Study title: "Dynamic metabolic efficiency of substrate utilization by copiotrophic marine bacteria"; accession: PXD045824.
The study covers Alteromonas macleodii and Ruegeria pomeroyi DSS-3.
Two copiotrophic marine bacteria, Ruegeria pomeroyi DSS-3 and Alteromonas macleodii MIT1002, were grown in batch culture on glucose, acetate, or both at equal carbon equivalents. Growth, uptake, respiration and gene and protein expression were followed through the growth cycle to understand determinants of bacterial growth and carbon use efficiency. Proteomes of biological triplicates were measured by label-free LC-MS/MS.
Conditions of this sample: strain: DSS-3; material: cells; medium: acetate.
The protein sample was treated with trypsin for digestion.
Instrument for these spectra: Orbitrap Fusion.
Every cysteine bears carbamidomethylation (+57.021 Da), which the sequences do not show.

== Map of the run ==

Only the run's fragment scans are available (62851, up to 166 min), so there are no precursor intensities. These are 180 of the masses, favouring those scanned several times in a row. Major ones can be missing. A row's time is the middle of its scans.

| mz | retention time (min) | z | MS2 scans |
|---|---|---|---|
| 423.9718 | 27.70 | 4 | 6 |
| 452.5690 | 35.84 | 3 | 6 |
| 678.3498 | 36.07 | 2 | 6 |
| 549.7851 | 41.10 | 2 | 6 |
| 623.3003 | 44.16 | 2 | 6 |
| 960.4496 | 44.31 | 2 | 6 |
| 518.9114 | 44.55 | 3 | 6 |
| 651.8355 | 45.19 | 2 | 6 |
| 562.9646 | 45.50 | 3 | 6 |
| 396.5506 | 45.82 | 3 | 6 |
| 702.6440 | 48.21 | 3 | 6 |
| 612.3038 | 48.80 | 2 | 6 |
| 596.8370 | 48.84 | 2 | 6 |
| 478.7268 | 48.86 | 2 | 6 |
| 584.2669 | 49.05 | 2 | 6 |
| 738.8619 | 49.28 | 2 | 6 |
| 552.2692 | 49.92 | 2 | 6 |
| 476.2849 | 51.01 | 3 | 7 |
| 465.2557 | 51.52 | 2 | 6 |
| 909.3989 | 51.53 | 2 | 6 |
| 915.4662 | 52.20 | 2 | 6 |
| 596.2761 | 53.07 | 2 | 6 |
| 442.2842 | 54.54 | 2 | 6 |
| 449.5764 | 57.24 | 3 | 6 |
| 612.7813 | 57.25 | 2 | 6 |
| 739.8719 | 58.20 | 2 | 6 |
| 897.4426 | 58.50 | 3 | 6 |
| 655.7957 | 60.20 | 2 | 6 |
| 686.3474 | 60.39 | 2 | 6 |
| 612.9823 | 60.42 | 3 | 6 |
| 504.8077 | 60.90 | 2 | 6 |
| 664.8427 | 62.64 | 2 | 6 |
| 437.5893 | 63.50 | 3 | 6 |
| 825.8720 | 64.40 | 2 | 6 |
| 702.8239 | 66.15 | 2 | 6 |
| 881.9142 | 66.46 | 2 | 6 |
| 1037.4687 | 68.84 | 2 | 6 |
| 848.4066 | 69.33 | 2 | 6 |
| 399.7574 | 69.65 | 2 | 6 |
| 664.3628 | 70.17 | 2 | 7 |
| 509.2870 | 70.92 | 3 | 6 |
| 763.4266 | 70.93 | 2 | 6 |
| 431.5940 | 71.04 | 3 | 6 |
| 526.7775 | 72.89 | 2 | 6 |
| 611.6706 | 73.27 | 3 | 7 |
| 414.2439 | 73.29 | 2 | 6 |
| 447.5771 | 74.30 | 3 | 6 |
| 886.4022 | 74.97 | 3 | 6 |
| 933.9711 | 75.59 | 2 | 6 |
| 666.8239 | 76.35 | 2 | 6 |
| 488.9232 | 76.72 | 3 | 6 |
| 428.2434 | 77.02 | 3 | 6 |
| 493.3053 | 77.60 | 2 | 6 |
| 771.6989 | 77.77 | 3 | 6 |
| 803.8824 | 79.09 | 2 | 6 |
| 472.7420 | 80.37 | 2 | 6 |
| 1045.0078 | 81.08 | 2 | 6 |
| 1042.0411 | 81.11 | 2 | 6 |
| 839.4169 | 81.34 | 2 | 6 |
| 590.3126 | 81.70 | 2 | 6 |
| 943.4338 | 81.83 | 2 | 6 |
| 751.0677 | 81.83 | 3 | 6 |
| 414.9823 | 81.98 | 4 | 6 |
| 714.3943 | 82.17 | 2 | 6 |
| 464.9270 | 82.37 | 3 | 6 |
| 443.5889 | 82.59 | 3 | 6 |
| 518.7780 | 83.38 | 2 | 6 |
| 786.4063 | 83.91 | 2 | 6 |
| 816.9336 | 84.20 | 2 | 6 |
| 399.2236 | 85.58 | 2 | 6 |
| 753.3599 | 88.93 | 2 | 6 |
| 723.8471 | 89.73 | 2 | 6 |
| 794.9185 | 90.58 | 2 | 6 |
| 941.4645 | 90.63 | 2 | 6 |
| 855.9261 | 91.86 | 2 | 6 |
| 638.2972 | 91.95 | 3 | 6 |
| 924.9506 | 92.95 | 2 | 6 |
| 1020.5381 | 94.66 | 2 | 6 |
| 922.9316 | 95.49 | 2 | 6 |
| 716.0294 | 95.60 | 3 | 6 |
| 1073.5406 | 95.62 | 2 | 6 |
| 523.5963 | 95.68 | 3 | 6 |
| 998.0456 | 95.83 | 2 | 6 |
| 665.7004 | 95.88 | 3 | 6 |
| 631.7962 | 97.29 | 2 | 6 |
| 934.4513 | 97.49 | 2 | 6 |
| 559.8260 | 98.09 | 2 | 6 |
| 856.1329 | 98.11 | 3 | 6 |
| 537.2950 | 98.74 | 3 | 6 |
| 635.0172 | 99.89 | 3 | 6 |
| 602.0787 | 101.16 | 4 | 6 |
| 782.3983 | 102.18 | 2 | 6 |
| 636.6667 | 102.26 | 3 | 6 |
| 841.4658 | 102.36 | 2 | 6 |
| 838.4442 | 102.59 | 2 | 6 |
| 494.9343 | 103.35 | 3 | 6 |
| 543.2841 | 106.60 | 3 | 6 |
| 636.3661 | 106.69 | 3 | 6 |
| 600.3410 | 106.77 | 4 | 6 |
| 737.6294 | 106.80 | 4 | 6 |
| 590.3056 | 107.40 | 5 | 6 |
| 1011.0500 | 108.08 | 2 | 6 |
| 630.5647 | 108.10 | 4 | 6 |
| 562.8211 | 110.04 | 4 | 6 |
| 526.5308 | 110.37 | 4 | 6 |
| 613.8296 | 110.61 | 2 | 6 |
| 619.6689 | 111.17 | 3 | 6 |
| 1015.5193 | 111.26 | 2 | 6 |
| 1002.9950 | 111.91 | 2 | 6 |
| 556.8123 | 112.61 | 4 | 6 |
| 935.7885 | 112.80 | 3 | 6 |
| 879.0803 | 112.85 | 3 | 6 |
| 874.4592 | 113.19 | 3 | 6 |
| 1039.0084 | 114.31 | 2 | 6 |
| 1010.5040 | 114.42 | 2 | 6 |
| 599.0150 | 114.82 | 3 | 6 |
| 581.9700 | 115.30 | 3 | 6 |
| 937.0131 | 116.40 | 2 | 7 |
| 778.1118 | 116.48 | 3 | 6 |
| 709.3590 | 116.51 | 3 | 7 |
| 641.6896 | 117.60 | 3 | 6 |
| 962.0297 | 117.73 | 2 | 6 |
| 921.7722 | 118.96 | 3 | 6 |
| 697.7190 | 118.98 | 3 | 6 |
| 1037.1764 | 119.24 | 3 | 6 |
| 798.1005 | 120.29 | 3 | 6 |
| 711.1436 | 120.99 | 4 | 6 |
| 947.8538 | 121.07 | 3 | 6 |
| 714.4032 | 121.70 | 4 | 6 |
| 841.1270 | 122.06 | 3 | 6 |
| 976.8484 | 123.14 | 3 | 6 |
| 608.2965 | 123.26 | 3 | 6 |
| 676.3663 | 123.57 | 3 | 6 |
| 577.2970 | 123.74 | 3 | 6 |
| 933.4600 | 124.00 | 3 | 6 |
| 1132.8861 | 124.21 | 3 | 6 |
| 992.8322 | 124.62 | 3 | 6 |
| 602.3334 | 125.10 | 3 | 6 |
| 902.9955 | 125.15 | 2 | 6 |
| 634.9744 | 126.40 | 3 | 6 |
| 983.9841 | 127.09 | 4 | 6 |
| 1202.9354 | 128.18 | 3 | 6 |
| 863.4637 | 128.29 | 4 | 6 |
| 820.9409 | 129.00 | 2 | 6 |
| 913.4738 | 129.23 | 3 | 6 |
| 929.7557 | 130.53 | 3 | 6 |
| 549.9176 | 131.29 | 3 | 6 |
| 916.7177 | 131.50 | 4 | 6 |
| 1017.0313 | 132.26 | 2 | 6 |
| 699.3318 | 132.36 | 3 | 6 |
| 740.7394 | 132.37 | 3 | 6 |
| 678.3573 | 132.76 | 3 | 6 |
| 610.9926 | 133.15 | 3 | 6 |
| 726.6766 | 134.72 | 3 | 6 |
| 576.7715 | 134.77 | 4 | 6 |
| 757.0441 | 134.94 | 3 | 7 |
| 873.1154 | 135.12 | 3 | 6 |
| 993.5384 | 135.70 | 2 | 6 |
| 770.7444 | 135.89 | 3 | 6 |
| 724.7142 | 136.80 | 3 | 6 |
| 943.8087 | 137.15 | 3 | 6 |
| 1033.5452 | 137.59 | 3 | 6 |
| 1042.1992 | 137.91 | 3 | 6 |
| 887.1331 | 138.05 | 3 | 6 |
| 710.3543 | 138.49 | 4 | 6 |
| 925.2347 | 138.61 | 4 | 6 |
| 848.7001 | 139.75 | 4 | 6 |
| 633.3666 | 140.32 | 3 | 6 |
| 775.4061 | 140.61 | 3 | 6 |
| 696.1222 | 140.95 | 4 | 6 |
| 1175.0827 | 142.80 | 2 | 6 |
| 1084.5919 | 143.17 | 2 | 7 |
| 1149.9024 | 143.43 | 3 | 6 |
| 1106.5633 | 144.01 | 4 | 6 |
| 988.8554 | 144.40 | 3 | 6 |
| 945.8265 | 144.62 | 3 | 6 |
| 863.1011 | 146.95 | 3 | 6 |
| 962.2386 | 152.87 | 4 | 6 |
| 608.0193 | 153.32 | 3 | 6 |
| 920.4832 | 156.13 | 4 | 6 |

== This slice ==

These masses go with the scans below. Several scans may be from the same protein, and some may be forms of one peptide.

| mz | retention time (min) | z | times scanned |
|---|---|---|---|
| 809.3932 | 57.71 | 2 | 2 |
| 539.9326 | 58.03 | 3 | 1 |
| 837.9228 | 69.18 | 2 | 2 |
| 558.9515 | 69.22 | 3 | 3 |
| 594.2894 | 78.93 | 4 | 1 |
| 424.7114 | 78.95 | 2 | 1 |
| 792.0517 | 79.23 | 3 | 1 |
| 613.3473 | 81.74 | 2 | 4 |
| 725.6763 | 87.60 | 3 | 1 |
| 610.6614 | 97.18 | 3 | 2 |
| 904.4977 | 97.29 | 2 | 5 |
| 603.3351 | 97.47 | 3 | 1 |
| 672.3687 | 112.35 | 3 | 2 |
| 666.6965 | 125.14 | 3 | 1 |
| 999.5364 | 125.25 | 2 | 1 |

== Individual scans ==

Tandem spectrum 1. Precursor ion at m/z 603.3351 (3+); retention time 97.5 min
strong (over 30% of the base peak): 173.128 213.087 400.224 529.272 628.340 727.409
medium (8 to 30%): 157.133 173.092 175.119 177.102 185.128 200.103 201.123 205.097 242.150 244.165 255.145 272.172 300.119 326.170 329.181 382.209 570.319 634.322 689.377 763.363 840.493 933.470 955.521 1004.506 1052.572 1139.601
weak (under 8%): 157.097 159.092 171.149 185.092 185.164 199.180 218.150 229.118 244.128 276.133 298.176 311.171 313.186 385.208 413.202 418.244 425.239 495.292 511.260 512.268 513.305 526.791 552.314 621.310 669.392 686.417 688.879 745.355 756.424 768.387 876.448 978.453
Match: SIQALGVSPDIVVEQPR
Match probability: 0.99
Marked peaks:
157.10,internal GV
157.13,internal AL-CO
173.13,a2
175.12,y1
185.09,internal SP
185.13,internal AL
200.10,internal QA
201.12,b2
213.09,internal PD
229.12,internal DI
242.15,internal IQ
244.13,internal GVS
255.15,y2-NH3
272.17,y2
300.12,internal SPD
311.17,b3-H2O
313.19,internal IQA
326.17,internal PDI
329.18,b3
382.21,b4-H2O
413.20,internal SPDI
425.24,internal PDIV
495.29,b5-H2O
511.26,y4-H2O
513.31,b5
526.79,y9++
529.27,y4
552.31,b6-H2O
570.32,b6
628.34,y5
669.39,b7
727.41,y6
756.42,b8
840.49,y7
955.52,y8
1052.57,y9
1139.60,y10

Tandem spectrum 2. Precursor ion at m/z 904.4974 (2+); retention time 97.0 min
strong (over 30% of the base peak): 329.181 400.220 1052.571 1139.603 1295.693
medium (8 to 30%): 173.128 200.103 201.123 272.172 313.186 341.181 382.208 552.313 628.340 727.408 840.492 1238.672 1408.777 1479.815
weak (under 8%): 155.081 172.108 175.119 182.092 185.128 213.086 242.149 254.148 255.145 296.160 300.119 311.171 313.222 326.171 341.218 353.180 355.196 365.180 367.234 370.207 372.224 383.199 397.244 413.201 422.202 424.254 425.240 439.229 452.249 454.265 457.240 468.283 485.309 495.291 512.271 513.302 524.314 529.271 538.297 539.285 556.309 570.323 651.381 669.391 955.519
The same neutral mass as scan 1, at another charge and at about the same time. The peaks in common include scan 1's y2, y4, y5, y6, y7, y8, y9 and y10.
Match: SIQALGVSPDIVVEQPR
Match probability: 0.99
Marked peaks:
172.11,internal QA-CO
173.13,a2
175.12,y1
185.13,internal AL
200.10,internal QA
201.12,b2
213.09,internal PD
242.15,internal IQ
255.15,y2-NH3
272.17,y2
300.12,internal SPD
311.17,b3-H2O
313.19,internal IQA
326.17,internal PDI
329.18,b3
341.18,internal GVSP
341.22,internal ALGV
370.21,internal QALG
372.22,a4
382.21,b4-H2O
400.22,b4
413.20,internal SPDI
425.24,internal PDIV
485.31,a5
495.29,b5-H2O
513.30,b5
529.27,y4
552.31,b6-H2O
570.32,b6
628.34,y5
651.38,b7-H2O
669.39,b7
727.41,y6
840.49,y7
955.52,y8
1052.57,y9
1139.60,y10
1238.67,y11
1295.69,y12
1408.78,b14
1479.82,y14

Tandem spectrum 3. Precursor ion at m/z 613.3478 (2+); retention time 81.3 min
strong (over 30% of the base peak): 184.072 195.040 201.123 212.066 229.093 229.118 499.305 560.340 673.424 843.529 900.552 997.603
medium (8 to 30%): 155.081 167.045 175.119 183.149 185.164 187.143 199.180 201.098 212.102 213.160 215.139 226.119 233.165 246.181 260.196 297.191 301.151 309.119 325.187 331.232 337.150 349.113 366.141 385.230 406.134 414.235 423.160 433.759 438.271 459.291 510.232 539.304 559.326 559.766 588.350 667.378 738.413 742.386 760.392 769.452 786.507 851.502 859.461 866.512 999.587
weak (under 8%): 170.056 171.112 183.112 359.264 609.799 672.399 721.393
Match: NNPGGLLTQAIK
Match probability: 0.99
Marked peaks:
155.08,internal PG
171.11,internal GL
187.14,internal LT-CO
201.10,a2
212.07,b2-NH3
212.10,internal NP
215.14,internal LT
229.09,b2
260.20,y2
301.15,internal TQA
309.12,b3-NH3
325.19,internal PGGL
331.23,y3
366.14,b4-NH3
414.24,internal LTQA
423.16,b5-NH3
438.27,internal PGGLL
459.29,y4
499.31,y10++
560.34,y5
673.42,y6
786.51,y7
843.53,y8
900.55,y9
997.60,y10

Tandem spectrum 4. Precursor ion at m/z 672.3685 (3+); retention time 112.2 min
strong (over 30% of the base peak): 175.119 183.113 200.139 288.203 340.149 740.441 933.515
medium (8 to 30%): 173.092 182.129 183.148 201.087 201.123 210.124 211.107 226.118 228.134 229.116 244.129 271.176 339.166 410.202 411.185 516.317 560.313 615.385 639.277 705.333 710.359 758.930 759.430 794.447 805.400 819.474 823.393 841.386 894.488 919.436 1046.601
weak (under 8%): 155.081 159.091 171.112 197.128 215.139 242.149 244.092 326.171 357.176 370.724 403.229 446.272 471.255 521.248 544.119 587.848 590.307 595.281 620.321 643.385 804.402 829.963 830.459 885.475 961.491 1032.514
Match: QVEAAGGIDKINGFVLDLR
Match probability: 0.99
Marked peaks:
171.11,internal GI
173.09,internal EA-CO
175.12,y1
200.14,a2
201.09,internal EA
201.12,internal VE-CO
210.12,b2-H2O
211.11,b2-NH3
228.13,b2
229.12,internal VE
244.13,internal DK
271.18,y2-NH3
288.20,y2
339.17,b3-H2O
340.15,b3-NH3
357.18,b3
403.23,y3
410.20,b4-H2O
411.19,b4-NH3
471.26,internal DKIN
516.32,y4
587.85,y10++
590.31,b12-NH3++
595.28,b7-H2O
615.39,y5
758.93,y14++
759.43,y14++ isotope
794.45,y15++
819.47,y7
823.39,b9-H2O
829.96,y16++
830.46,y16++ isotope
885.48,y17-H2O++
894.49,y17++
933.52,y8
1046.60,y9

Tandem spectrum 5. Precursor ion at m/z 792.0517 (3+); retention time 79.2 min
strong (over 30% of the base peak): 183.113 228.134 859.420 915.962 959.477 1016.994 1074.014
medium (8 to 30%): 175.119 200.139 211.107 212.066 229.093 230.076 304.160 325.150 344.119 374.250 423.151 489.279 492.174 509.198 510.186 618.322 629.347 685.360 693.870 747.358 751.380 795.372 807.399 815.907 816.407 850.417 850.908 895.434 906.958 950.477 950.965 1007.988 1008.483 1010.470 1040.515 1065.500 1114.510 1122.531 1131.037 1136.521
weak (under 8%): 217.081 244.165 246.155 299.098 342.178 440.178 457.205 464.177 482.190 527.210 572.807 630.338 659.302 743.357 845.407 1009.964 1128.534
Match: LNNDSLSEDEIRQIEEDRAK
Match probability: 0.99
Marked peaks:
200.14,a2
211.11,b2-NH3
217.08,internal SE
228.13,b2
229.09,internal NN
230.08,internal ND
325.15,b3-NH3
342.18,b3
344.12,internal NND
374.25,y3
440.18,b4-NH3
457.21,b4
489.28,y4
527.21,b5-NH3
572.81,y9++
618.32,y5
629.35,y10++
685.36,y11-NH3++
693.87,y11++
747.36,y6
751.38,y12++
807.40,y13-NH3++
815.91,y13++
816.41,y13++ isotope
850.42,y14-H2O++
850.91,y14-NH3++
859.42,y14++
906.96,y15-H2O++
915.96,y15++
950.48,y16-H2O++
950.97,y16-NH3++
959.48,y16++
1007.99,y17-H2O++
1008.48,y17-NH3++
1016.99,y17++
1065.50,y18-NH3++
1074.01,y18++
1114.51,b19++
1122.53,y19-NH3++
1131.04,y19++

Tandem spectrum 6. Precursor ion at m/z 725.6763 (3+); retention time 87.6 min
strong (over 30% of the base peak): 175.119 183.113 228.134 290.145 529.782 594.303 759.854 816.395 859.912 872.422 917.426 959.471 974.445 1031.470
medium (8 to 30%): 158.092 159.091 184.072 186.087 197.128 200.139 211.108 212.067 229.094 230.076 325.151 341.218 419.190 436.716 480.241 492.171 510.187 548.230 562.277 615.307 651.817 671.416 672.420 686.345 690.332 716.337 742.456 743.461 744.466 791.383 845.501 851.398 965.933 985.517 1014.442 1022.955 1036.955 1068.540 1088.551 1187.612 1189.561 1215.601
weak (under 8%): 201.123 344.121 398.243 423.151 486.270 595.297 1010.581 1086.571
Compared with scan 5, this peptide measures about 199.13 Da lighter. Shared peaks include scan 5's b2. Moved by the same mass, divided by the ion's charge: scan 5's y3 to 175.12 (y1 here), y4 to 290.15 (y2 here), y5 to 419.19 (y3 here), y6 to 548.23 (y4 here), y10++ to 529.78 (y8++ here).
Match: LNNDSLSEDEIRQIEEDR
Match probability: 0.99
Marked peaks:
158.09,y1-NH3
175.12,y1
183.11,internal SL-H2O
200.14,a2
201.12,internal SL
211.11,b2-NH3
228.13,b2
229.09,internal NN
230.08,internal ND
290.15,y2
325.15,b3-NH3
344.12,internal NND
419.19,y3
529.78,y8++
548.23,y4
594.30,y9++
651.82,y10++
716.34,y11++
759.85,y12++
816.40,y13++
851.40,y14-NH3++
859.91,y14++
917.43,y15++
965.93,y16-NH3++
974.45,y16++
1022.96,y17-NH3++
1031.47,y17++
Likely co-fragmented peptide: TRIDEAWLTEPATQQVCR (3+), giving b4 486.27, y4 562.28, b5 615.31, b6 686.35, y5 690.33, y6 791.38, b7 872.42, y8 959.47, y10 1189.56, b10 1215.60

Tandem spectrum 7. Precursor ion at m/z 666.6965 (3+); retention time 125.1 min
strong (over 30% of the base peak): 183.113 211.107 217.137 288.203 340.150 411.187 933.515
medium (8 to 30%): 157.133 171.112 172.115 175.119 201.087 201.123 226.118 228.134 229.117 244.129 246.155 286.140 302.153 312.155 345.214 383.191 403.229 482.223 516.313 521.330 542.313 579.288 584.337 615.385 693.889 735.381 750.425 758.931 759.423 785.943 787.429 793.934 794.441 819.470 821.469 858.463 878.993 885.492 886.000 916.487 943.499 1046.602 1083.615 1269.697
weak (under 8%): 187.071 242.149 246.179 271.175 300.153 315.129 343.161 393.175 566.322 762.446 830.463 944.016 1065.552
Against scan 4, the neutral mass is about 17.02 Da lighter. The peaks in common include that scan's y3, y4, y5, y7, y8, y9, y14++ and y15++.
Match: [Gln->pyro-Glu]-QVEAAGGIDKINGFVLDLR
Match probability: 0.90
Marked peaks:
171.11,internal GI
175.12,y1
183.11,a2
201.09,internal EA
201.12,internal VE-CO
211.11,b2
228.13,internal IN
229.12,internal VE
244.13,internal DK
271.18,y2-NH3
286.14,internal GID
288.20,y2
300.15,internal VEA
312.16,a3
340.15,b3
343.16,internal GGID
383.19,a4
393.18,b4-H2O
403.23,y3
411.19,b4
482.22,b5
516.31,y4
615.39,y5
758.93,y14++
762.45,y6
794.44,y15++
819.47,y7
916.49,y8-NH3
933.52,y8
944.02,y18++
1046.60,y9
1065.55,b11

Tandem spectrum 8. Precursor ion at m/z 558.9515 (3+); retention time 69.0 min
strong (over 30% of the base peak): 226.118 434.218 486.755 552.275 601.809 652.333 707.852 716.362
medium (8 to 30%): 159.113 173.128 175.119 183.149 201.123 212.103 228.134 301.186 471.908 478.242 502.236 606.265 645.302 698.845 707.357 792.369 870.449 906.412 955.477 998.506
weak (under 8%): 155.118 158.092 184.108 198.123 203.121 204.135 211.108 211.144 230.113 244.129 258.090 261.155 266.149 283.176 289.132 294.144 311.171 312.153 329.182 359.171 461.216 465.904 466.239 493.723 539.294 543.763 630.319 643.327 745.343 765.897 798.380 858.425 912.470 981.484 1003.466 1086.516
Match: GSVQTVMPLRGDGAMR
Match probability: 0.99
Marked peaks:
158.09,y1-NH3
173.13,internal TV-CO
175.12,y1
201.12,internal TV
212.10,internal QT-H2O
226.12,b3-H2O
228.13,internal VQ
230.11,internal QT
244.13,b3
289.13,y2-NH3
311.17,internal VQT-H2O
329.18,internal VQT
434.22,y4
478.24,y9-NH3++
486.76,y9++
539.29,internal PLRGD
543.76,y10-NH3++
552.28,y10++
601.81,y11++
606.27,y6
643.33,y12-H2O++
652.33,y12++
707.36,y13-H2O++
707.85,y13-NH3++
716.36,y13++
745.34,y7-NH3
765.90,y14++
858.43,y8-NH3
955.48,y9-NH3
1086.52,y10-NH3
Likely co-fragmented peptide: LPNFSPCPGK (2+), giving y2 204.14, b2 211.14, y3 301.19, y4 461.22, y6 645.30, y7 792.37, y8 906.41, y9 1003.47

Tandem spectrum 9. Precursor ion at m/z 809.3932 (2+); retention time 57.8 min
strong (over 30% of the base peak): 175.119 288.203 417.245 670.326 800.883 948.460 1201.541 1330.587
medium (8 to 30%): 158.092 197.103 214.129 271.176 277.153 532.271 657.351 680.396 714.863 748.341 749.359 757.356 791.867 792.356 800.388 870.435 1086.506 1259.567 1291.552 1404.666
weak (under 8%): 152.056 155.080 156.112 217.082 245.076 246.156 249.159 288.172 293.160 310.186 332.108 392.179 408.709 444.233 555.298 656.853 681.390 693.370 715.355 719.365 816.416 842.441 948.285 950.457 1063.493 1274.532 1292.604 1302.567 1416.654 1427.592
Match: GRLNNDSLSEDEIR
Match probability: 0.99
Marked peaks:
158.09,y1-NH3
175.12,y1
197.10,b2-NH3
214.13,b2
217.08,internal SE
245.08,internal ED
271.18,y2-NH3
288.20,y2
310.19,b3-NH3
332.11,internal SED
417.25,y3
532.27,y4
555.30,b5
670.33,b6
748.34,y6
757.36,b7
800.39,precursor-H2O++
800.88,precursor-NH3++
842.44,a8
870.44,b8
948.46,y8
1063.49,y9
1086.51,b10
1201.54,b11
1330.59,b12
1404.67,y12

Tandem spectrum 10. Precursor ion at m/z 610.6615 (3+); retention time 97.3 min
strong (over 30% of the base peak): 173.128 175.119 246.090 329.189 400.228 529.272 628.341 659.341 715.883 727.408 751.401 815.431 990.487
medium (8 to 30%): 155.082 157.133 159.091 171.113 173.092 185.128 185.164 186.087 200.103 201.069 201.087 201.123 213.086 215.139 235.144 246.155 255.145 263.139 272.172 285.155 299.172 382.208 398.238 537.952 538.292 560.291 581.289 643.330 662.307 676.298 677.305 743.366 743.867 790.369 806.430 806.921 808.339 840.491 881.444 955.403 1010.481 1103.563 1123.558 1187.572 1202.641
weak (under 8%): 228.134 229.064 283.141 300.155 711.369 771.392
Against scan 1, this peptide measures about 21.98 Da heavier. The peaks in common include that scan's b2, y1, y2, y4, y5, y6 and y7.
Match: SIQALGVSPDIVVEQPR with a sodium ion in place of a proton (+21.982 Da); the site is not settled
Match probability: 0.90
Marked peaks:
157.13,internal AL-CO
171.11,internal LG
173.13,a2
175.12,y1
185.13,internal AL
200.10,internal QA
201.12,b2
255.15,y2-NH3
272.17,y2
382.21,b4-H2O
400.23,y3
529.27,y4
628.34,y5
659.34,y12++
715.88,y13++
727.41,y6
751.40,y14++
806.43,y15-H2O++
806.92,y15-NH3++
815.43,y15++
840.49,y7
990.49,b10
1103.56,b11
1202.64,b12

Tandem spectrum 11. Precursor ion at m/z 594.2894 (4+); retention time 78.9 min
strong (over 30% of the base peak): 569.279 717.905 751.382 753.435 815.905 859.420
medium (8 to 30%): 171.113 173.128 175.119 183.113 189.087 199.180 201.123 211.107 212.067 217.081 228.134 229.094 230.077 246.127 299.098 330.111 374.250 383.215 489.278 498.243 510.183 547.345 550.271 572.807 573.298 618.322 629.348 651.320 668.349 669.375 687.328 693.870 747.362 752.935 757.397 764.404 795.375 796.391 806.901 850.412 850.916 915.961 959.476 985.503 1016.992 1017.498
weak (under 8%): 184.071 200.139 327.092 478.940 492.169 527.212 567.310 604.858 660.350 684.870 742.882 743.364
Same neutral mass as scan 5, in a different charge state and at about the same time. Shared peaks include scan 5's y10++, y11++, y12++, y13++, y14++, y15++, y16++ and y17++.
Match: LNNDSLSEDEIRQIEEDRAK
Match probability: 0.99
Marked peaks:
189.09,internal SE-CO
200.14,a2
201.12,y2-NH3
211.11,b2-NH3
217.08,internal SE
228.13,b2
229.09,internal NN
230.08,internal ND
374.25,y3
489.28,y4
527.21,b5-NH3
572.81,y9++
618.32,y5
629.35,y10++
684.87,y11-H2O++
693.87,y11++
747.36,y6
751.38,y12++
806.90,y13-H2O++
815.91,y13++
850.41,y14-H2O++
850.92,y14-H2O++ isotope
859.42,y14++
915.96,y15++
959.48,y16++
1016.99,y17++
1017.50,y17++ isotope

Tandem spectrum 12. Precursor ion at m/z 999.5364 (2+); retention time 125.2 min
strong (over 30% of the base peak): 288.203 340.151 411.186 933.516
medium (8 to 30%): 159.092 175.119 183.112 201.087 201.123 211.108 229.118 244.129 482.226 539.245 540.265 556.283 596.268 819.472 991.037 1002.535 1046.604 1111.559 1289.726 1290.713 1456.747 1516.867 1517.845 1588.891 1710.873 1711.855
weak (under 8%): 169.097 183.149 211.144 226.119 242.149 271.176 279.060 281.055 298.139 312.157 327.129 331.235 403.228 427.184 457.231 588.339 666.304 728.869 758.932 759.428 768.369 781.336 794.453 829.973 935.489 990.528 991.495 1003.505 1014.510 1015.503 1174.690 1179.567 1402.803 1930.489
The same neutral mass as scan 7, at another charge and at about the same time. Recurring here: that scan's y1, y2, y3, y7, y8, y9, y14++ and y15++.
Match: [Gln->pyro-Glu]-QVEAAGGIDKINGFVLDLR
Match probability: 0.99
Marked peaks:
175.12,y1
183.11,a2
201.09,internal EA
201.12,internal VE-CO
211.11,b2
229.12,internal VE
244.13,internal DK
271.18,y2-NH3
288.20,y2
312.16,a3
340.15,b3
403.23,y3
411.19,b4
482.23,b5
539.25,b6
596.27,b7
758.93,y14++
759.43,y14++ isotope
794.45,y15++
819.47,y7
829.97,y16++
933.52,y8
990.53,precursor-H2O++
991.04,precursor-NH3++
1046.60,y9
1174.69,y10
1289.73,y11
1402.80,y12
1516.87,y14
1710.87,b17

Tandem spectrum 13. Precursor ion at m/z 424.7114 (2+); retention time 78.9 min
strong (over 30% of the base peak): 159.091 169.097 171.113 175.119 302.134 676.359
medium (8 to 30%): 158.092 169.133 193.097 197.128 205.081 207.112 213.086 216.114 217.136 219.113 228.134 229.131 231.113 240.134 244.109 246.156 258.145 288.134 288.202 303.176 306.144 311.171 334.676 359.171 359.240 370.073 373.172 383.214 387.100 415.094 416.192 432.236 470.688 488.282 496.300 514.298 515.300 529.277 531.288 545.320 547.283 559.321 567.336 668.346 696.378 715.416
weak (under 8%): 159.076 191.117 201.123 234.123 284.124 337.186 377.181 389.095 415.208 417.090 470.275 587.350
Match: GLSAFAPAD
Match probability: 0.99
Marked peaks:
171.11,b2
205.08,y2
240.13,b3-H2O
258.15,b3
284.12,y3-H2O
288.13,internal SAF-H2O
302.13,y3
306.14,internal SAF
311.17,b4-H2O
373.17,y4
377.18,internal SAFA
416.19,precursor-NH3++
529.28,b6-H2O
547.28,b6

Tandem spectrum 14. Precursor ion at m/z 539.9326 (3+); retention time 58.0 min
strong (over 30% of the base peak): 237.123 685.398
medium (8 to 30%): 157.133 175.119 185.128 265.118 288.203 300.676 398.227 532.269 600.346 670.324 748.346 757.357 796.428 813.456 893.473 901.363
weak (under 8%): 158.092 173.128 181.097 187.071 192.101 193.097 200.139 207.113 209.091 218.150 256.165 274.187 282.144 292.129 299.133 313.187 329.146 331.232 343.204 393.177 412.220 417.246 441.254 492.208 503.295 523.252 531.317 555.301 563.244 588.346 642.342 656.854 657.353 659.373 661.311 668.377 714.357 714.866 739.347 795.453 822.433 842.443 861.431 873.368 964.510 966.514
Same neutral mass as scan 9, at another charge and at about the same time. The peaks in common include that scan's b5, b6, b7, y1, y2, y3, y4 and y6.
Match: GRLNNDSLSEDEIR
Match probability: 0.99
Marked peaks:
158.09,y1-NH3
175.12,y1
288.20,y2
417.25,y3
441.25,b4
532.27,y4
555.30,b5
661.31,y5
670.32,b6
739.35,b7-H2O
748.35,y6
757.36,b7
861.43,y7
Likely co-fragmented peptide: LAAYQEAIAK (2+), giving b2 185.13, y2 218.15, b3 256.17, y3 331.23, y6 659.37, y7 822.43, y8 893.47, y9 964.51

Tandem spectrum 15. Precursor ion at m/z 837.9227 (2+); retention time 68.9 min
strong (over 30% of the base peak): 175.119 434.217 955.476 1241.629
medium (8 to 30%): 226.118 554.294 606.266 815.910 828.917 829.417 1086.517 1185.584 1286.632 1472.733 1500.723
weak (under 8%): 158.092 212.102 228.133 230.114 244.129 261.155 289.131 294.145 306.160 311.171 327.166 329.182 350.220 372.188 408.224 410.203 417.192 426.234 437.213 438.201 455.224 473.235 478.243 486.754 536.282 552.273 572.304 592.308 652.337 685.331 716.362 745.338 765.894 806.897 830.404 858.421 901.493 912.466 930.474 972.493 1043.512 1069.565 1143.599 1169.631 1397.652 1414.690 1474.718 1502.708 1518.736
The same neutral mass as scan 8, in a different charge state and at about the same time. The peaks in common include scan 8's y1, y4, y6, y9++, y10++, y12++, y13++ and y14++.
Match: GSVQTVMPLRGDGAMR
Match probability: 0.99
Marked peaks:
158.09,y1-NH3
175.12,y1
212.10,internal QT-H2O
226.12,b3-H2O
228.13,internal VQ
230.11,internal QT
244.13,b3
289.13,y2-NH3
306.16,y2
311.17,internal VQT-H2O
329.18,internal VQT
372.19,b4
417.19,y4-NH3
434.22,y4
455.22,b5-H2O
473.24,b5
478.24,y9-NH3++
486.75,y9++
552.27,y10++
554.29,b6-H2O
572.30,b6
606.27,y6
652.34,y12++
685.33,b7-H2O
716.36,y13++
745.34,y7-NH3
765.89,y14++
828.92,precursor-H2O++
829.42,precursor-NH3++
858.42,y8-NH3
955.48,y9-NH3
972.49,y9
1086.52,y10-NH3
1185.58,y11-NH3
1241.63,b12
1286.63,y12-NH3
1414.69,y13-NH3
1472.73,a15
1500.72,b15

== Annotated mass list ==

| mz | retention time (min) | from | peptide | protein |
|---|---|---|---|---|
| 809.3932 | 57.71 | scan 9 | GRLNNDSLSEDEIR | Carboxyl-terminal protease family protein (Q5LLV9) |
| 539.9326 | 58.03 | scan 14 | GRLNNDSLSEDEIR | Carboxyl-terminal protease family protein (Q5LLV9) |
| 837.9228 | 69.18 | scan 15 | GSVQTVMPLRGDGAMR | Carboxyl-terminal protease family protein (Q5LLV9) |
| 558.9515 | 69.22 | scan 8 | GSVQTVMPLRGDGAMR | Carboxyl-terminal protease family protein (Q5LLV9) |
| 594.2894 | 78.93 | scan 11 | LNNDSLSEDEIRQIEEDRAK | Carboxyl-terminal protease family protein (Q5LLV9) |
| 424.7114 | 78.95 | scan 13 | GLSAFAPAD | Carboxyl-terminal protease family protein (Q5LLV9) |
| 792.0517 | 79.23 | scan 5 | LNNDSLSEDEIRQIEEDRAK | Carboxyl-terminal protease family protein (Q5LLV9) |
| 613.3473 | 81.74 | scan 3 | NNPGGLLTQAIK | Carboxyl-terminal protease family protein (Q5LLV9) |
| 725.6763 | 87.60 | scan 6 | LNNDSLSEDEIRQIEEDR | Carboxyl-terminal protease family protein (Q5LLV9) |
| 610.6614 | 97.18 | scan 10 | SIQALGVSPDIVVEQPR and a sodium ion in place of a proton (+21.982 Da), position not fixed by the fragments | Carboxyl-terminal protease family protein (Q5LLV9) |
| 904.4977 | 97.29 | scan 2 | SIQALGVSPDIVVEQPR | Carboxyl-terminal protease family protein (Q5LLV9) |
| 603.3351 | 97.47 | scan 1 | SIQALGVSPDIVVEQPR | Carboxyl-terminal protease family protein (Q5LLV9) |
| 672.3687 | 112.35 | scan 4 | QVEAAGGIDKINGFVLDLR | Carboxyl-terminal protease family protein (Q5LLV9) |
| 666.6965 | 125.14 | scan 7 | [Gln->pyro-Glu]-QVEAAGGIDKINGFVLDLR | Carboxyl-terminal protease family protein (Q5LLV9) |
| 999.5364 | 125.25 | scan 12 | [Gln->pyro-Glu]-QVEAAGGIDKINGFVLDLR | Carboxyl-terminal protease family protein (Q5LLV9) |

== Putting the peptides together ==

- Scans 1, 2, 3, 4, 5, 6, 7, 8, 9, 10, 11, 12, 13, 14 and 15: 8 peptides of Carboxyl-terminal protease family protein (SPO3812, Q5LLV9). These scans cover residues 221-251, 325-340, 353-369, 391-412 and 435-443 of its 443 residues.